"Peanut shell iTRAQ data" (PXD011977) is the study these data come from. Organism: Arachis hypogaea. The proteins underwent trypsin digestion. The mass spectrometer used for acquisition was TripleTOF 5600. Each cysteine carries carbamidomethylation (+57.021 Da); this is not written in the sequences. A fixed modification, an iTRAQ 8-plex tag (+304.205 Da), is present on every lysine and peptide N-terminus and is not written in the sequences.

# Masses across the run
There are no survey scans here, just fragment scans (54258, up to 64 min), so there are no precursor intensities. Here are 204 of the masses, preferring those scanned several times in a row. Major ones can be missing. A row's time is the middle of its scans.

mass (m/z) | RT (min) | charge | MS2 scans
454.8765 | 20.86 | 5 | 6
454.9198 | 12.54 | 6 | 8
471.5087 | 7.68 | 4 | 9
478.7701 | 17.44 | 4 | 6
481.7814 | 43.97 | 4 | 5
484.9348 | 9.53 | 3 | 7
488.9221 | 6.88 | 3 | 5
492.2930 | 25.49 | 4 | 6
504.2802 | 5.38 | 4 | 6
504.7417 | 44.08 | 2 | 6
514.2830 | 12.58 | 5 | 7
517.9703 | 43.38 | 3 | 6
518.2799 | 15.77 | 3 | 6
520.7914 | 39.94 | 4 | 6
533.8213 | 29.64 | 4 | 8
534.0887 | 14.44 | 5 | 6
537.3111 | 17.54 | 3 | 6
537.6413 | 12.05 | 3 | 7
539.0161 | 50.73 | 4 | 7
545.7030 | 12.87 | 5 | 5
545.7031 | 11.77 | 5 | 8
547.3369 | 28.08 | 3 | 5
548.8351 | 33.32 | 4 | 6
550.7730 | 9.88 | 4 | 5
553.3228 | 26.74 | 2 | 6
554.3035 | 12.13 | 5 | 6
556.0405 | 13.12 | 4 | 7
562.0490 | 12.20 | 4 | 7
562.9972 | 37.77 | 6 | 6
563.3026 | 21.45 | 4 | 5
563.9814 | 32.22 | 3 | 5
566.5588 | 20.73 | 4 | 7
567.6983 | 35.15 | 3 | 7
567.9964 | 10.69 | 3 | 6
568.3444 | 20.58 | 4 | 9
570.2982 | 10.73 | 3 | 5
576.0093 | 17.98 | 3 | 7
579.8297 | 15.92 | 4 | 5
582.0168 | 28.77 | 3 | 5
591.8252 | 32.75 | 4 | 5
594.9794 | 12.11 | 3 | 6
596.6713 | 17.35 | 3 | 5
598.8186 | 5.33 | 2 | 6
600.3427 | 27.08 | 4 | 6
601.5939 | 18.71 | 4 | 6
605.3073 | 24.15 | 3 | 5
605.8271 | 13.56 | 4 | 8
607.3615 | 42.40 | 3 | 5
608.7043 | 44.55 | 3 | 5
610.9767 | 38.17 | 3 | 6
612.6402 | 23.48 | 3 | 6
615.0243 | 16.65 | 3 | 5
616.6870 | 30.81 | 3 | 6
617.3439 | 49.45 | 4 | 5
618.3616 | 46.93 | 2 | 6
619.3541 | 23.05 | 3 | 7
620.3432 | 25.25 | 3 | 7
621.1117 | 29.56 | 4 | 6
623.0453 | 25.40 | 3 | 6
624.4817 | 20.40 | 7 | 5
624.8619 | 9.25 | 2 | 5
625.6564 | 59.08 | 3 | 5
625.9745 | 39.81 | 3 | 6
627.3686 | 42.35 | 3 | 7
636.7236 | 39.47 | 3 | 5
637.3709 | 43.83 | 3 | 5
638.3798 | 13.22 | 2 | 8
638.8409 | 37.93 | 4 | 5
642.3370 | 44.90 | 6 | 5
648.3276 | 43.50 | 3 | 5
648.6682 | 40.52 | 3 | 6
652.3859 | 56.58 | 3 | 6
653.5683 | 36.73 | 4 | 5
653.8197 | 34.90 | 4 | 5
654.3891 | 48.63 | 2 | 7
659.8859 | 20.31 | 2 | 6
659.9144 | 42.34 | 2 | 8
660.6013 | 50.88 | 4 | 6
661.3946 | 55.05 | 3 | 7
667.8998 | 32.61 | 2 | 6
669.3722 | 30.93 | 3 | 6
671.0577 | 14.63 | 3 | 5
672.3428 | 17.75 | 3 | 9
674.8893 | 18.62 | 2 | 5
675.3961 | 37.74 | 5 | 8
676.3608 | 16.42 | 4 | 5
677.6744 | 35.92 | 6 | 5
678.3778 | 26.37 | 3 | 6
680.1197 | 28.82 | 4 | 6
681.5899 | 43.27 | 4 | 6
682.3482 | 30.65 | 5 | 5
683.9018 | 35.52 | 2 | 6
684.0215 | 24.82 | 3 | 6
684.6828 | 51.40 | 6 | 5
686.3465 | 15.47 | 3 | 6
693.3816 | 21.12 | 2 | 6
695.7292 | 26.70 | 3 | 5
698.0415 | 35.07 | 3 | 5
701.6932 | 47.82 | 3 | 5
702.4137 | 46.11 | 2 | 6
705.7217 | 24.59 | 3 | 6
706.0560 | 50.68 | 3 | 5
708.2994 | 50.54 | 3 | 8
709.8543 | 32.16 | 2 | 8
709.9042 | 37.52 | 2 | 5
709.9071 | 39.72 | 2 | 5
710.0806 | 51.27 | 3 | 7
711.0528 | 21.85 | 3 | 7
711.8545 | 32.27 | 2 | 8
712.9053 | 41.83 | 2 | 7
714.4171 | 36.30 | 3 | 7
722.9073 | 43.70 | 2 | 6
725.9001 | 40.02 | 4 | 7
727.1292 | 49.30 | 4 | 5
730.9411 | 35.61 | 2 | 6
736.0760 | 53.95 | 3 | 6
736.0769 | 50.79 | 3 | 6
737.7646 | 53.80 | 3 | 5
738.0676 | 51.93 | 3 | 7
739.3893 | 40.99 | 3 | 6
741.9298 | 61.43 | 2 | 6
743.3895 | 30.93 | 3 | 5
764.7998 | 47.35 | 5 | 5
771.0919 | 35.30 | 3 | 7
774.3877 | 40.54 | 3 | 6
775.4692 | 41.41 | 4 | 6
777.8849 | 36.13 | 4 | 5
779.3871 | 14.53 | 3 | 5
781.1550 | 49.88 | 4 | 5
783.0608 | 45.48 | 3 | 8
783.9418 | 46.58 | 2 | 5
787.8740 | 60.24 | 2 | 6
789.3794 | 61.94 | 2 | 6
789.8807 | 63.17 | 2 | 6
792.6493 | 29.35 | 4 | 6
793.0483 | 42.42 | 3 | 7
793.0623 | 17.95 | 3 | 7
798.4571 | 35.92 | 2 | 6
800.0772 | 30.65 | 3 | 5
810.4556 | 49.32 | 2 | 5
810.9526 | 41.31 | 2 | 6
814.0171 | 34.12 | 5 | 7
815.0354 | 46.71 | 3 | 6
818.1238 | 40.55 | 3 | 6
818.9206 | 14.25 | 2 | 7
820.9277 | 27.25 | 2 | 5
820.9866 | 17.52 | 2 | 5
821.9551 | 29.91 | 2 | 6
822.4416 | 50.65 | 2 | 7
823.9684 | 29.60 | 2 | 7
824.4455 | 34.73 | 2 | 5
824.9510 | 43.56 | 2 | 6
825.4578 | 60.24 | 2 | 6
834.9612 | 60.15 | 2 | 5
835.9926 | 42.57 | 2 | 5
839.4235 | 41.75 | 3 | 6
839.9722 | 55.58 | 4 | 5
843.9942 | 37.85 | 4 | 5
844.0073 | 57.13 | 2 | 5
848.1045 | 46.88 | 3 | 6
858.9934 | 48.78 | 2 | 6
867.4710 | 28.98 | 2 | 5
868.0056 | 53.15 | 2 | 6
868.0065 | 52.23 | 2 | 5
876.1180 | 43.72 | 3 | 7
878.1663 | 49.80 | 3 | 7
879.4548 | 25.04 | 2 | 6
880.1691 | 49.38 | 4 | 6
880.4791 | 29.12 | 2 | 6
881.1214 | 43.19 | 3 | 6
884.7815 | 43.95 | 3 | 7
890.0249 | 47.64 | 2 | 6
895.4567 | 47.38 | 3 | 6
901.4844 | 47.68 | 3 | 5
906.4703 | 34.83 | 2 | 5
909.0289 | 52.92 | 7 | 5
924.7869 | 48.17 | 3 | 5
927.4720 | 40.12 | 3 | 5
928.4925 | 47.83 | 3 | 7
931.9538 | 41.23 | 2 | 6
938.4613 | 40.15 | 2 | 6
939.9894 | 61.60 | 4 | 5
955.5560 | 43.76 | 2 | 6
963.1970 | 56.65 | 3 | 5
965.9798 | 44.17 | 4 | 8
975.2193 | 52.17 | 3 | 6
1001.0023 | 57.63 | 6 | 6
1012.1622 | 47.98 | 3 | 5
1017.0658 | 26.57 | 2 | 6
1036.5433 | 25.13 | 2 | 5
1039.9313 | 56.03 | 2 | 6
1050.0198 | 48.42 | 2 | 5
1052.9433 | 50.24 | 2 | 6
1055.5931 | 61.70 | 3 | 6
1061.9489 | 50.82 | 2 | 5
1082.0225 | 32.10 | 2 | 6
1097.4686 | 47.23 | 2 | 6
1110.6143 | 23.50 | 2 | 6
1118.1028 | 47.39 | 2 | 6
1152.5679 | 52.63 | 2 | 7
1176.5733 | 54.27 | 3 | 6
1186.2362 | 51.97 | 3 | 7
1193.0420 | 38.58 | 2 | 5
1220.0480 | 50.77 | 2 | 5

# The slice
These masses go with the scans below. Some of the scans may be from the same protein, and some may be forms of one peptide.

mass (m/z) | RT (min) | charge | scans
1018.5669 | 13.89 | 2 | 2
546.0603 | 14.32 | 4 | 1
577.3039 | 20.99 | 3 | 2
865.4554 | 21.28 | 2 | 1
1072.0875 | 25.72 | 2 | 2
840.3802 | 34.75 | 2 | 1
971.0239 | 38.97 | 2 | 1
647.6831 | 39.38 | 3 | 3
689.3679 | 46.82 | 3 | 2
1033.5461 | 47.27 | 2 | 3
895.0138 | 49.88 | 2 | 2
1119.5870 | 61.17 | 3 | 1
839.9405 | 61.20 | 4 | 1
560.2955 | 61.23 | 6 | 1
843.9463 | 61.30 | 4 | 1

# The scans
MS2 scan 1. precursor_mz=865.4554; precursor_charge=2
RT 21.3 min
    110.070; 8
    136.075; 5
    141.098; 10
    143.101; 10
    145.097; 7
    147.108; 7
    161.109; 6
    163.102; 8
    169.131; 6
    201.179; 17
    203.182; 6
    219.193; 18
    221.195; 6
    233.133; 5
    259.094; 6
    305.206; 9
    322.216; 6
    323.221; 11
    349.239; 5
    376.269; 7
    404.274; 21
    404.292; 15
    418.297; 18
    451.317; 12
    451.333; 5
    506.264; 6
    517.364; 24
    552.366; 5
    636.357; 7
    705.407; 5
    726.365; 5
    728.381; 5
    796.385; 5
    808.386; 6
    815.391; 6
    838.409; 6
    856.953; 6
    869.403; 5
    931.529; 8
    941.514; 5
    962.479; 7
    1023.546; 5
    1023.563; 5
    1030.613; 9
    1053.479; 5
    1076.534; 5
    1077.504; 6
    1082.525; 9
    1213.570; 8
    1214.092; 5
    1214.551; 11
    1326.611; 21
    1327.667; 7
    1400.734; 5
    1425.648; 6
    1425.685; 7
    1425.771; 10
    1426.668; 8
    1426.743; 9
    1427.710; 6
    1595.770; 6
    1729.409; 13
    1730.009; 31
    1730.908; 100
Matches:
1) VIMNNQSGYLMR (prob. 0.90)
Peak assignments: 136.08: Imm-Y, 404.27: b1, 517.36: b2, 726.37: y6, 856.95: parent-NH3 2+, 1082.53: y9, 1326.61: y11

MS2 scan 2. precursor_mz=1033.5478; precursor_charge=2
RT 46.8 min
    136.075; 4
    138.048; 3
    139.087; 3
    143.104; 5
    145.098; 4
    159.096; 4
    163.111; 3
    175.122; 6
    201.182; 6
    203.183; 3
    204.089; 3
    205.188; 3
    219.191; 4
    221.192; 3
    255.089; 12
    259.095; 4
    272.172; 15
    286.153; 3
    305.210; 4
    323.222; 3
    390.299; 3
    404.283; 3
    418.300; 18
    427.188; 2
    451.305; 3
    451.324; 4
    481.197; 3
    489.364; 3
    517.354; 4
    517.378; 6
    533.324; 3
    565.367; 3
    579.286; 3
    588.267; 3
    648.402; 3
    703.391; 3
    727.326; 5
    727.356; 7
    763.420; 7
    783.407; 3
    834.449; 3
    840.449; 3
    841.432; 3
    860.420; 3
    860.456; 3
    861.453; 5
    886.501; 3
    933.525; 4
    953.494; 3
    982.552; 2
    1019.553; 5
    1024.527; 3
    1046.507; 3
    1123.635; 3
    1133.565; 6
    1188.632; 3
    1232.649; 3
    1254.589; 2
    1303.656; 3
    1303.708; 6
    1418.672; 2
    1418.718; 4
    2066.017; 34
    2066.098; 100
Matches:
1) LVMDAVSWPALSESTR (prob. 0.99)
Peak assignments: 175.12: y1, 390.30: a1, 418.30: b1, 489.36: a2, 648.40: b3, 763.42: b4, 860.46: y8, 933.53: b6, 1024.53: parent-H2O 2+, 1046.51: y9, 1133.57: y10, 1188.63: b8-H2O, 1232.65: y11, 1303.66: y12, 1303.71: b9, 1418.67: y13, 2066.10: parent

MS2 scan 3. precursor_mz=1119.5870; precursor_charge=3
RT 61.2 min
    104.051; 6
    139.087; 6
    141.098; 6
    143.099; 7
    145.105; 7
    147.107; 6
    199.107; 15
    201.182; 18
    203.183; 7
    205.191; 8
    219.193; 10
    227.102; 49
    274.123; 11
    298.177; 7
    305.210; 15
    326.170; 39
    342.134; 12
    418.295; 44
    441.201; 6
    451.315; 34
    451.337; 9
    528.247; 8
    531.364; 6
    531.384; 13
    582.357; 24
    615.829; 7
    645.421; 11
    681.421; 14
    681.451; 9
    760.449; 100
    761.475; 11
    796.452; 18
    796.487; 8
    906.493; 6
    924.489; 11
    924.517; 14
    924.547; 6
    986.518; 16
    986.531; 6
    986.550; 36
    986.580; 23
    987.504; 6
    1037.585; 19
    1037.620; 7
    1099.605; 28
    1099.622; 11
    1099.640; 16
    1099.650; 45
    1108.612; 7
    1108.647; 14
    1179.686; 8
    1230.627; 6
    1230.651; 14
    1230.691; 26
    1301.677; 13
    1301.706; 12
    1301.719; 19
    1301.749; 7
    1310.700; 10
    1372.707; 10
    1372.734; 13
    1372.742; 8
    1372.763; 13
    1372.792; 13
Matches:
1) ILNDPELMAAFSDPEVMAALQDVMK (prob. 0.99)
Peak assignments: 104.05: Imm-M, 199.11: int(PE-CO), 227.10: int(PE), 274.12: int(MAA), 305.21: cleaved tag, 326.17: int(PEV), 418.30: b1, 451.32: y1, 528.25: int(PEVMA), 531.38: b2, 582.36: y2, 645.42: b3, 681.42: y3, 760.45: b4, 796.45: y4, 906.49: y5-H2O, 924.52: y5, 986.55: b6, 1037.59: y6, 1099.62: b7, 1108.65: y7, 1179.69: y8, 1230.65: b8, 1301.71: b9, 1310.70: y9, 1372.74: b10

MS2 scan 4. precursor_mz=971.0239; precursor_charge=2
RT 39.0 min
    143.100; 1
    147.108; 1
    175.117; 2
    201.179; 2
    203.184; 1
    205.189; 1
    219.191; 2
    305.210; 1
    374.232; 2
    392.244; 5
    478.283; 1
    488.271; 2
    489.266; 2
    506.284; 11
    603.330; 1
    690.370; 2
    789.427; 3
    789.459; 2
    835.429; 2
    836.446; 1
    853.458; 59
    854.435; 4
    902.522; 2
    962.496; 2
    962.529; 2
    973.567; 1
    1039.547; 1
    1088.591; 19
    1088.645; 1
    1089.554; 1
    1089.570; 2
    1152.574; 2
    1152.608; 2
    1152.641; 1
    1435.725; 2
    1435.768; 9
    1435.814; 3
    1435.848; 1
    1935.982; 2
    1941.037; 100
Matches:
1) SNPSVLADPSLSFFR (prob. 0.99)
Peak assignments: 175.12: y1, 305.21: cleaved tag, 392.24: b1, 488.27: b2-H2O, 489.27: b2-NH3, 506.28: b2, 603.33: b3, 690.37: b4, 789.43: b5, 836.45: y7-NH3, 853.46: y7, 902.52: b6, 962.50: parent-NH3 2+, 973.57: b7, 1088.59: b8, 1152.61: y10, 1435.77: y13, 1941.04: parent

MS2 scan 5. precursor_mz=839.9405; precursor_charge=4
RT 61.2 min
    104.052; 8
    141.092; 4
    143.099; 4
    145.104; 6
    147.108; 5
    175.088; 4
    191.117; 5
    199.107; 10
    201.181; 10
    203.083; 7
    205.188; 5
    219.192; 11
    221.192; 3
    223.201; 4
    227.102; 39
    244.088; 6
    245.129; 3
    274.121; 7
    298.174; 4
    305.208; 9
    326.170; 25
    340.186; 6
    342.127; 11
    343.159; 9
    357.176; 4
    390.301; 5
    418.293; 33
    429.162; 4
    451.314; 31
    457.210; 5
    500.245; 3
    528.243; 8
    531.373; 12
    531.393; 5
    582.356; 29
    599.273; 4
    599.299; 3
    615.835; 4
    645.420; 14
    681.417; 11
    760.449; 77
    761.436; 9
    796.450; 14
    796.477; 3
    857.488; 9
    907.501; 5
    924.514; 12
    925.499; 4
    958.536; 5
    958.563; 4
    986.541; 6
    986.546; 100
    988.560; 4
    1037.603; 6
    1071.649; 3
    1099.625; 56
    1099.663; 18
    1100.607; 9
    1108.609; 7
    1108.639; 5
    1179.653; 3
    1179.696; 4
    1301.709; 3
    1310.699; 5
Same neutral mass as scan 3, in a different charge state and at about the same time. Shared peaks include that scan's y1, y2, y3, y4, y5, y6, y7 and y9.
Matches:
1) ILNDPELMAAFSDPEVMAALQDVMK (prob. 0.99)
Peak assignments: 104.05: Imm-M, 175.09: int(MA-CO), 199.11: int(PE-CO), 203.08: int(MA), 227.10: int(PE), 245.13: int(LM), 274.12: int(MAA), 326.17: int(PEV), 340.19: int(PEL), 342.13: int(DPE), 343.16: int(LND), 357.18: int(LQD), 390.30: a1, 418.29: b1, 429.16: int(SDPE), 451.31: y1, 457.21: int(PEVM), 528.24: int(PEVMA), 531.37: b2, 582.36: y2, 645.42: b3, 681.42: y3, 760.45: b4, 796.45: y4, 857.49: b5, 907.50: y5-NH3, 924.51: y5, 986.55: b6, 1037.60: y6, 1099.63: b7, 1108.64: y7, 1179.65: y8, 1301.71: b9, 1310.70: y9

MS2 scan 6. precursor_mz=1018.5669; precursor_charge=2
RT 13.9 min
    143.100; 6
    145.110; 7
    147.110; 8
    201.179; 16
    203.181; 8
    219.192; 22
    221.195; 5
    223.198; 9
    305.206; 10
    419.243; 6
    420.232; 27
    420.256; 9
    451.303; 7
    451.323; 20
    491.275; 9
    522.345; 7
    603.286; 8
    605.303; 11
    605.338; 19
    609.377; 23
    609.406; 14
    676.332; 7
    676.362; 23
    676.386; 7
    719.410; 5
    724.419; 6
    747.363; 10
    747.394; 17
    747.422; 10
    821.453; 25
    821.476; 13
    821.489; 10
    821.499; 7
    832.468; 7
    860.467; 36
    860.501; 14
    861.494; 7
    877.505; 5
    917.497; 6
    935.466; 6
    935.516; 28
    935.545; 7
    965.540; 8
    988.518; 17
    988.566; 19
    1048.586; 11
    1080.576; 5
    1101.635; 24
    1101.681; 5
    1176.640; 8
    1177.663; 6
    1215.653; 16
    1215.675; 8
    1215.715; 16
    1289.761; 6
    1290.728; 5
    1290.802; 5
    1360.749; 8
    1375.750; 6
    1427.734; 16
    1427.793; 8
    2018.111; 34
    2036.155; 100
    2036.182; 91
Matches:
1) DANAALQINPDSAK (prob. 0.99)
Peak assignments: 420.23: b1, 451.32: y1, 491.28: b2, 522.35: y2, 609.38: y3, 676.36: b4, 724.42: y4, 747.39: b5, 821.48: y5, 860.47: b6, 917.50: y6-H2O, 935.52: y6, 988.52: b7, 1048.59: y7, 1101.64: b8, 1176.64: y8, 1215.65: b9, 1289.76: y9, 1360.75: y10, 1427.73: b11

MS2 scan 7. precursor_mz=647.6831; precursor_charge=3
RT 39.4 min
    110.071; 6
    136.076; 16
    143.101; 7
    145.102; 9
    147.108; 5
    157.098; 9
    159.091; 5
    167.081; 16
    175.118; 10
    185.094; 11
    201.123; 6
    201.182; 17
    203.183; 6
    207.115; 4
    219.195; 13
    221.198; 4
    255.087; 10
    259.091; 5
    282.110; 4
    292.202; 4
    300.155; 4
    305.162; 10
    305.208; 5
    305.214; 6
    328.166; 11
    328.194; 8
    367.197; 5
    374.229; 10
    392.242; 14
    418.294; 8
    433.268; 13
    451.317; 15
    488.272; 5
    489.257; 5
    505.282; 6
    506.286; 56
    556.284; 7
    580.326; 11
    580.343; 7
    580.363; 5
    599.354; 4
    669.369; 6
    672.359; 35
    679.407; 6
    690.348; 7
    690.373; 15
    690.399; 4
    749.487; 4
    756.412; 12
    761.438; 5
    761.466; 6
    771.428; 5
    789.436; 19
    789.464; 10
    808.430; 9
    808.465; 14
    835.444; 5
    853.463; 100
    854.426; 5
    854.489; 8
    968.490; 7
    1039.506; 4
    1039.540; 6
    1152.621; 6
The same neutral mass as scan 4, in a different charge state and at about the same time. Shared peaks include that scan's b1, b2, b4, b5, y1, y7 and y10.
Matches:
1) SNPSVLADPSLSFFR (prob. 0.99)
Peak assignments: 175.12: y1, 201.12: int(SL), 300.16: int(LAD), 305.16: y2-NH3, 305.21: cleaved tag, 392.24: b1, 488.27: b2-H2O, 489.26: b2-NH3, 506.29: b2, 556.28: y4, 669.37: y5, 672.36: b4-H2O, 690.37: b4, 756.41: y6, 771.43: b5-H2O, 789.44: b5, 835.44: y7-H2O, 853.46: y7, 968.49: y8, 1039.51: y9, 1152.62: y10

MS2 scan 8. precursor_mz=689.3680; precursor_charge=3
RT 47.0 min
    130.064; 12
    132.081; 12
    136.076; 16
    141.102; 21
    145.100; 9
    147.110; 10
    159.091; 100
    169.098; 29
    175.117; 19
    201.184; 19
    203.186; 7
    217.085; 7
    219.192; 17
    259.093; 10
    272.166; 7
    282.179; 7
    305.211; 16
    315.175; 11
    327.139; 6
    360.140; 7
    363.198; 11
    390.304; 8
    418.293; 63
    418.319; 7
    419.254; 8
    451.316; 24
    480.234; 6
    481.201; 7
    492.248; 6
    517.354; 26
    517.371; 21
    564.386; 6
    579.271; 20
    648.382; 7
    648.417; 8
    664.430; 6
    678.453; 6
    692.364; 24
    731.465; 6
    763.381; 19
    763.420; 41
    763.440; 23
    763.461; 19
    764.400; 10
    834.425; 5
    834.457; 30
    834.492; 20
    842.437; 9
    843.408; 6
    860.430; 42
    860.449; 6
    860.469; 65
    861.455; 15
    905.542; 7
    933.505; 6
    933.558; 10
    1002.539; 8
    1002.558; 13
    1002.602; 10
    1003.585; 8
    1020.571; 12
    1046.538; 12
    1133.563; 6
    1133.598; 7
The same neutral mass as scan 2, in a different charge state and at about the same time. Recurring here: scan 2's b1, b3, y1, y8 and y10.
Matches:
1) LVMDAVSWPALSESTR (prob. 0.99)
Peak assignments: 141.10: int(PA-CO), 159.09: Imm-W, 169.10: int(PA), 175.12: y1, 282.18: int(PAL), 305.21: cleaved tag, 363.20: y3, 390.30: a1, 418.29: b1, 492.25: y4, 517.37: b2, 579.27: y5, 648.42: b3, 692.36: y6, 763.38: y7, 763.44: b4, 834.46: b5, 842.44: y8-H2O, 843.41: y8-NH3, 860.45: y8, 1002.56: b7-H2O, 1020.57: b7, 1046.54: y9, 1133.56: y10

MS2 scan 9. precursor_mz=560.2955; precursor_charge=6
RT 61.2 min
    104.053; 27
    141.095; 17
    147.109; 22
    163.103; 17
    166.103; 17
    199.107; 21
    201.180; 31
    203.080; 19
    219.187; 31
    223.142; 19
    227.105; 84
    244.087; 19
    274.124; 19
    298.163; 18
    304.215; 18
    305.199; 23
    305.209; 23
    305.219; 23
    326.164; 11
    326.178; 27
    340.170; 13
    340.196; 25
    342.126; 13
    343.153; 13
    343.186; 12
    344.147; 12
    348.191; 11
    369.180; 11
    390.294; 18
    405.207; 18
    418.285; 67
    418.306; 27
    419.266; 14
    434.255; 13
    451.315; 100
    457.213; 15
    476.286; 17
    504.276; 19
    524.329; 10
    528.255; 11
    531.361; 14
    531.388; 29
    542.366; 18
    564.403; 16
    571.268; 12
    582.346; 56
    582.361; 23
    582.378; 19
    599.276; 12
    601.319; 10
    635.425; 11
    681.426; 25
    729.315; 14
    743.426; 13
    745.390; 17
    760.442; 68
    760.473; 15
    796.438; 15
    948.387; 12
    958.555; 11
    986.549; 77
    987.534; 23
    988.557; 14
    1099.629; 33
The same neutral mass as scan 5, at another charge and at about the same time. Shared peaks include scan 5's b4, b6, b7, y1, y2, y3 and y4.
Matches:
1) ILNDPELMAAFSDPEVMAALQDVMK (prob. 0.90)
Peak assignments: 104.05: Imm-M, 274.12: int(MAA), 451.32: y1, 457.21: int(PEVM), 531.39: b2, 582.36: y2, 681.43: y3, 743.43: b4-NH3, 760.44: b4, 796.44: y4, 958.56: a6, 986.55: b6, 1099.63: b7

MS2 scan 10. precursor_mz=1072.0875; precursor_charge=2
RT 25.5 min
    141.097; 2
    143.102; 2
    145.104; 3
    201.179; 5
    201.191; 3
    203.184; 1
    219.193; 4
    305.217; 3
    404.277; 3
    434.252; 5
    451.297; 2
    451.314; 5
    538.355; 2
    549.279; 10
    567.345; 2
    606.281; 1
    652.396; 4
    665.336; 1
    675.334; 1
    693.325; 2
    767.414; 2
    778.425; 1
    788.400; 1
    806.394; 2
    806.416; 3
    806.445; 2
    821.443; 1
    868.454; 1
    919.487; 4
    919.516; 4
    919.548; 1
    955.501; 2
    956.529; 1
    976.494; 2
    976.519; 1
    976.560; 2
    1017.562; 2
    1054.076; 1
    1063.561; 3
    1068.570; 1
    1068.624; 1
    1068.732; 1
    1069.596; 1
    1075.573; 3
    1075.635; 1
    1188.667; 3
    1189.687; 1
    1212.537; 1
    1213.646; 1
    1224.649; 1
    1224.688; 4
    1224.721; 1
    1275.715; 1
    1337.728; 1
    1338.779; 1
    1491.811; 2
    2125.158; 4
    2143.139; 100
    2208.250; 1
Matches:
1) Q[Deamidated]DGSLIGVLSTDNSK (prob. 0.99)
Peak assignments: 434.25: b1, 451.31: y1, 538.36: y2, 549.28: b2, 652.40: y3, 665.34: a4, 675.33: b4-H2O, 693.33: b4, 767.41: y4, 778.43: a5, 788.40: b5-H2O, 806.42: b5, 868.45: y5, 919.52: b6, 955.50: y6, 976.52: b7, 1063.56: parent-NH3 2+, 1068.57: y7, 1075.57: b8, 1188.67: b9, 1224.69: y9, 1275.72: b10, 1337.73: y10, 1491.81: b12

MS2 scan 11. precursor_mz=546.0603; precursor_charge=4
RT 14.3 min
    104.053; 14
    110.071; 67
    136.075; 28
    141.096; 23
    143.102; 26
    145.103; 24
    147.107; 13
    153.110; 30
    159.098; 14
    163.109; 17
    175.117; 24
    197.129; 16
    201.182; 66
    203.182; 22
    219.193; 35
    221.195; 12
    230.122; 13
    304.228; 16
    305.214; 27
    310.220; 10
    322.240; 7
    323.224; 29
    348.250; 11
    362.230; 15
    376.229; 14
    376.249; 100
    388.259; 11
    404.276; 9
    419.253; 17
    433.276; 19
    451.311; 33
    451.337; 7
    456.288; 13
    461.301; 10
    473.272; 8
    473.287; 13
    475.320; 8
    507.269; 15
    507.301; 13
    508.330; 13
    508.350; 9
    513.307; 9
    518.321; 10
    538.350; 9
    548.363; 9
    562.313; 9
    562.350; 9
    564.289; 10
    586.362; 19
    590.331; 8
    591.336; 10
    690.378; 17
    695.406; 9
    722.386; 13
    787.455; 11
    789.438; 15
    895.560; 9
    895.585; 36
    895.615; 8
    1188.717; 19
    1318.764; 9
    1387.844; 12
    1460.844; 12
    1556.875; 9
Matches:
1) AMTNAAEHRPVILINAR (prob. 0.99)
Peak assignments: 104.05: Imm-M, 110.07: Imm-H, 175.12: y1, 305.21: cleaved tag, 348.25: a1, 376.25: b1, 473.29: y4, 586.36: y5, 590.33: b3-H2O, 722.39: b4, 787.46: y14 2+, 789.44: b12-H2O 2+, 895.59: y8, 1188.72: y10, 1556.88: y14-NH3

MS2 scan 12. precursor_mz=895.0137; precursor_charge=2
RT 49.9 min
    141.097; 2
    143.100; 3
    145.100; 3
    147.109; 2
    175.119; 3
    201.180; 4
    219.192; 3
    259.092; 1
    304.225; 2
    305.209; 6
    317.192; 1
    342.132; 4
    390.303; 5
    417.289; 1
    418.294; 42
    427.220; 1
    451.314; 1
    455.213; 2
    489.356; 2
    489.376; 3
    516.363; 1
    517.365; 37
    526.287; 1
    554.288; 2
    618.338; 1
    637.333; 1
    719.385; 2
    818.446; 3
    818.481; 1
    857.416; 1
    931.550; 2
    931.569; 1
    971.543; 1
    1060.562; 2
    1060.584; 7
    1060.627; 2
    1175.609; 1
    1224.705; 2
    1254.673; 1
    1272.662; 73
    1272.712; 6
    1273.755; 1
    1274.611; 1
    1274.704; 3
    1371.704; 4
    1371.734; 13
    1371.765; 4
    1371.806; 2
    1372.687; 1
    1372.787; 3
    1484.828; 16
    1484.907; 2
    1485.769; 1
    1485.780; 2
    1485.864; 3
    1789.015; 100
Matches:
1) LVPDEIVTAMVAAR (prob. 0.99)
Peak assignments: 175.12: y1, 317.19: y3, 342.13: int(PDE), 390.30: a1, 418.29: b1, 455.21: int(PDEI), 489.38: a2, 517.37: b2, 618.34: y6, 719.39: y7, 818.45: y8, 931.55: y9, 1060.58: y10, 1175.61: y11, 1224.71: b9-H2O, 1272.66: y12, 1371.73: y13, 1789.02: parent

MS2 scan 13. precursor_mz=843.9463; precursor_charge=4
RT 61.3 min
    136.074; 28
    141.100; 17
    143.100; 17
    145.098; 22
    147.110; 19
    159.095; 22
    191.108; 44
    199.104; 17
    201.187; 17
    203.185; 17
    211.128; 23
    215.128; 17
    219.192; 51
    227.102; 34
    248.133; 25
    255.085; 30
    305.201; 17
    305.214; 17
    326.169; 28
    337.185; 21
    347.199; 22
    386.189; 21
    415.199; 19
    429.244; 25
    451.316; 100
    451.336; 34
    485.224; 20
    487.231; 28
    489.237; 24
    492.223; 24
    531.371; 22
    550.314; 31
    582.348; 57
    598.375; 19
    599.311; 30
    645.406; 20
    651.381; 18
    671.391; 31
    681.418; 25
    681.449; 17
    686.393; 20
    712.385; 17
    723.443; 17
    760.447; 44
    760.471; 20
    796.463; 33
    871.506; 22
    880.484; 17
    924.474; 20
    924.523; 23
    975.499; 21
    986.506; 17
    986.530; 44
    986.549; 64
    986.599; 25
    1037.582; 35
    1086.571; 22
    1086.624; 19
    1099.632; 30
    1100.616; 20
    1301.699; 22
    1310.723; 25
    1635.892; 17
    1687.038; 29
Against scan 3, the neutral mass is about 16.02 Da heavier. Shared peaks include that scan's b7, b9, y1, y2, y3, y4, y5 and y6.
Matches:
1) ILNDPELMAAFSDPEVM[Oxidation]AALQDVMK (prob. 0.75)
2) ILNDPELM[Oxidation]AAFSDPEVMAALQDVMK (prob. 0.15)
The site of the modification is ambiguous.
Peak assignments, assuming the first: 305.21: cleaved tag, 326.17: int(PEV), 451.32: y1, 531.37: b2, 582.35: y2, 681.42: y3, 760.45: b4, 796.46: y4, 924.52: y5, 986.55: b6, 1037.58: y6, 1099.63: b7, 1301.70: b9

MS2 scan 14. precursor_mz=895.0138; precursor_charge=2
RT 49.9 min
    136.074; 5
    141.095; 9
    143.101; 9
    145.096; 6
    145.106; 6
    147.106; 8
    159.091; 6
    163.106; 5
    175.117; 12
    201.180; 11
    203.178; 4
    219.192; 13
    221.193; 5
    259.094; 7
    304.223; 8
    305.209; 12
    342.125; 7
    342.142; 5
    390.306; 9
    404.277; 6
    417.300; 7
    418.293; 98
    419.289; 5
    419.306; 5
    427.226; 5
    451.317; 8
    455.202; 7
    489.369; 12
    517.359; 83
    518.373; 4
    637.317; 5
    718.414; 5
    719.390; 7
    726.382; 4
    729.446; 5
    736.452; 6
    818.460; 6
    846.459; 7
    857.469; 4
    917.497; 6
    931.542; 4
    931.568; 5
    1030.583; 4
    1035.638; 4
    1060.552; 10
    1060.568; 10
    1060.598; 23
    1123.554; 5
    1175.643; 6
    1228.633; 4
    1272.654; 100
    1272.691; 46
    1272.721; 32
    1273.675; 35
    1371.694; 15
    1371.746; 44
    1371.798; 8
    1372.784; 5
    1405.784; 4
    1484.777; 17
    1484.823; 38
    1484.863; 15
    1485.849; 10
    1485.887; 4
Same precursor as scan 12 and at about the same time. Recurring here: that scan's b2, y1, y7, y8, y9, y10, y12 and y13.
Matches:
1) LVPDEIVTAMVAAR (prob. 0.99)
Peak assignments: 175.12: y1, 390.31: a1, 418.29: b1, 489.37: a2, 517.36: b2, 719.39: y7, 729.45: b4, 818.46: y8, 931.54: y9, 1060.57: y10, 1272.65: y12, 1371.75: y13
Probable co-eluting peptide: VNAEGAALQGSGWVWLGLDK/3 at m/z 893.82, with 451.32: y1, 736.45: y4, 846.46: b6, 917.50: b7, 1030.58: b8

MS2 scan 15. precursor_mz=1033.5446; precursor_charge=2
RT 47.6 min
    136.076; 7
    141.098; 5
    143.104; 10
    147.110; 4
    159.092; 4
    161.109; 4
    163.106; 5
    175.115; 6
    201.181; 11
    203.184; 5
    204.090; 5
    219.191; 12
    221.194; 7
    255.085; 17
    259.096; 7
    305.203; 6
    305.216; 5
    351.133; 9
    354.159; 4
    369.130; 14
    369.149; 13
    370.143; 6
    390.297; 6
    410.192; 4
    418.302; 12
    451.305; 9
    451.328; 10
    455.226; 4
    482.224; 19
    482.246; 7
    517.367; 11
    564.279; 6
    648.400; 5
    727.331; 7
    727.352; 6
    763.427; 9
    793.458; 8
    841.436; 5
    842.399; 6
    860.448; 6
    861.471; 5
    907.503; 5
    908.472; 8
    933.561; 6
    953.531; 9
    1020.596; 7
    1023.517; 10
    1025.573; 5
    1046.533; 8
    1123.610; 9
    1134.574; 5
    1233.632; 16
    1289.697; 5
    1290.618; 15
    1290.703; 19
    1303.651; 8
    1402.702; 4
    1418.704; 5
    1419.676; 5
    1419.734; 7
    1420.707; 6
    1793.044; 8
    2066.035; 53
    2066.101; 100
The same precursor as scan 2. The peaks in common include scan 2's b1, b3, b4, y1, y8 and y12.
Matches:
1) LVMDAVSWPALSESTR (prob. 0.90)
Peak assignments: 159.09: Imm-W, 175.12: y1, 390.30: a1, 418.30: b1, 517.37: b2, 648.40: b3, 763.43: b4, 860.45: y8, 1046.53: y9, 1303.65: y12, 1418.70: y13, 2066.10: parent

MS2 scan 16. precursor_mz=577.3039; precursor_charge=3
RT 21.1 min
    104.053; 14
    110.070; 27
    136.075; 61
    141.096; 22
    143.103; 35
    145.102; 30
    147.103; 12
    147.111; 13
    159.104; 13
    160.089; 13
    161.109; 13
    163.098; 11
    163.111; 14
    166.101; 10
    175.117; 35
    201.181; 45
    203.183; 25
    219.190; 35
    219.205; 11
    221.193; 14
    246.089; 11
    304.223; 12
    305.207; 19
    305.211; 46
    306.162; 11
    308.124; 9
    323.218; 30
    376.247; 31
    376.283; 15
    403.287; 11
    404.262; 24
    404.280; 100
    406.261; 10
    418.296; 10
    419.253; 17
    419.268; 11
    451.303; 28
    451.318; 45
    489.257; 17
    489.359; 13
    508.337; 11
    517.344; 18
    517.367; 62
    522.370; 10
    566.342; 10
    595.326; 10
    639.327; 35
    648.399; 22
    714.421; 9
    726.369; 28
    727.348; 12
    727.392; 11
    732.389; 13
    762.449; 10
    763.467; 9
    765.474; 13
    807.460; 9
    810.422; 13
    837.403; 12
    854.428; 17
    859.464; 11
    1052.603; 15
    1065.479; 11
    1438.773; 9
Same neutral mass as scan 1, in a different charge state and at about the same time. The peaks in common include scan 1's b1, b2 and y6.
Matches:
1) VIMNNQSGYLMR (prob. 0.99)
Peak assignments: 104.05: Imm-M, 136.08: Imm-Y, 175.12: y1, 305.21: cleaved tag, 306.16: y2, 308.12: int(SGY), 376.28: a1, 404.28: b1, 517.37: b2, 639.33: y5, 648.40: b3, 726.37: y6, 762.45: b4, 837.40: y7-NH3, 854.43: y7, 859.46: b5-NH3, 1065.48: y9-NH3

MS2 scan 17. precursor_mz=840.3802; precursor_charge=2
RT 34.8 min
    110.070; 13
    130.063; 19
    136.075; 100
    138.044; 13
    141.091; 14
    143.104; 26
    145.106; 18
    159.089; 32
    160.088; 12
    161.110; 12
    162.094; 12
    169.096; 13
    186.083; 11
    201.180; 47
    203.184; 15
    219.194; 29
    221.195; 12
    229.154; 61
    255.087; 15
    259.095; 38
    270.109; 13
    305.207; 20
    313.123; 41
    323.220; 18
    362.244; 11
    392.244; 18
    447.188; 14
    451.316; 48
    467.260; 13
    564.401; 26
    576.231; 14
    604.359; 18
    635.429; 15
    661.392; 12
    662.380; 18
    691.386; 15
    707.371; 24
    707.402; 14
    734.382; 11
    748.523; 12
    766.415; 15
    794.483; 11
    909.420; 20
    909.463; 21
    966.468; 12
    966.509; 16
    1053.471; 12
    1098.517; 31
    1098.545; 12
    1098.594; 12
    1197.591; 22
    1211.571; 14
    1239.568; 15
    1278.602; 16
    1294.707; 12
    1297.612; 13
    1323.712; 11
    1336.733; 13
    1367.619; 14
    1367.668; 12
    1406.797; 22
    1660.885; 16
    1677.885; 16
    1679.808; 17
Matches:
1) SSLDSN[Deamidated]GSWGAYM (prob. 0.30)
Peak assignments: 136.08: Imm-Y, 159.09: Imm-W, 313.12: y2, 392.24: b1, 707.40: b4, 909.46: b6, 966.47: b7, 1239.57: b9, 1278.60: b10-H2O, 1367.62: b11

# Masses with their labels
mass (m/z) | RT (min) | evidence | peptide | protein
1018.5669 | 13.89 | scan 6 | DANAALQINPDSAK | STI1 domain-containing protein (A0A445ERB3)
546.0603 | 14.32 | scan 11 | AMTNAAEHRPVILINAR | adenylate kinase (A0A445A3I9)
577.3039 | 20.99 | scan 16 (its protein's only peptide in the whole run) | VIMNNQSGYLMR | Glutathione synthetase (A0A444YK58) (rests on one peptide)
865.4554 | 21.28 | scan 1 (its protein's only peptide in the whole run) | VIMNNQSGYLMR | Glutathione synthetase (A0A444YK58) (rests on one peptide)
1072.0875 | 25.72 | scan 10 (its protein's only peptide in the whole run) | Q[Deamidated]DGSLIGVLSTDNSK | Carbamoyl phosphate synthase small chain, chloroplastic (A0A445B5D2) (rests on one peptide)
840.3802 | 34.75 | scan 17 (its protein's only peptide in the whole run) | SSLDSN[Deamidated]GSWGAYM (only a guess) | Dynamin-related protein 3A (A0A445DRT5), if the peptide is right (rests on one peptide)
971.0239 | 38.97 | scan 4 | SNPSVLADPSLSFFR | STI1 domain-containing protein (A0A445ERB3)
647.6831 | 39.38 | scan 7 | SNPSVLADPSLSFFR | STI1 domain-containing protein (A0A445ERB3)
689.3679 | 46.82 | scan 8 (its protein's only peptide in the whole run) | LVMDAVSWPALSESTR | HTH La-type RNA-binding domain-containing protein (A0A444WUQ2) (rests on one peptide)
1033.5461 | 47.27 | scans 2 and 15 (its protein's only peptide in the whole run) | LVMDAVSWPALSESTR | HTH La-type RNA-binding domain-containing protein (A0A444WUQ2) (rests on one peptide)
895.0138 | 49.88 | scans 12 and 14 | LVPDEIVTAMVAAR | adenylate kinase (A0A445A3I9)
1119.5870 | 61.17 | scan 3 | ILNDPELMAAFSDPEVMAALQDVMK | STI1 domain-containing protein (A0A445ERB3)
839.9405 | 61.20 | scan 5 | ILNDPELMAAFSDPEVMAALQDVMK | STI1 domain-containing protein (A0A445ERB3)
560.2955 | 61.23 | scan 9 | ILNDPELMAAFSDPEVMAALQDVMK | STI1 domain-containing protein (A0A445ERB3)
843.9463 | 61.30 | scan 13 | ILNDPELMAAFSDPEVM[Oxidation]AALQDVMK (site uncertain) | STI1 domain-containing protein (A0A445ERB3)

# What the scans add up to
- Scans 3, 4, 5, 6, 7, 9 and 13: 3 peptides of STI1 domain-containing protein (Ahy_A01g002628, A0A445ERB3). These scans cover residues 18-32, 174-187 and 336-360 of its 389 residues.
- Scans 11, 12 and 14: 2 peptides of adenylate kinase (Ahy_B03g066258, A0A445A3I9). These scans cover residues 136-149 and 487-503 of its 615 residues.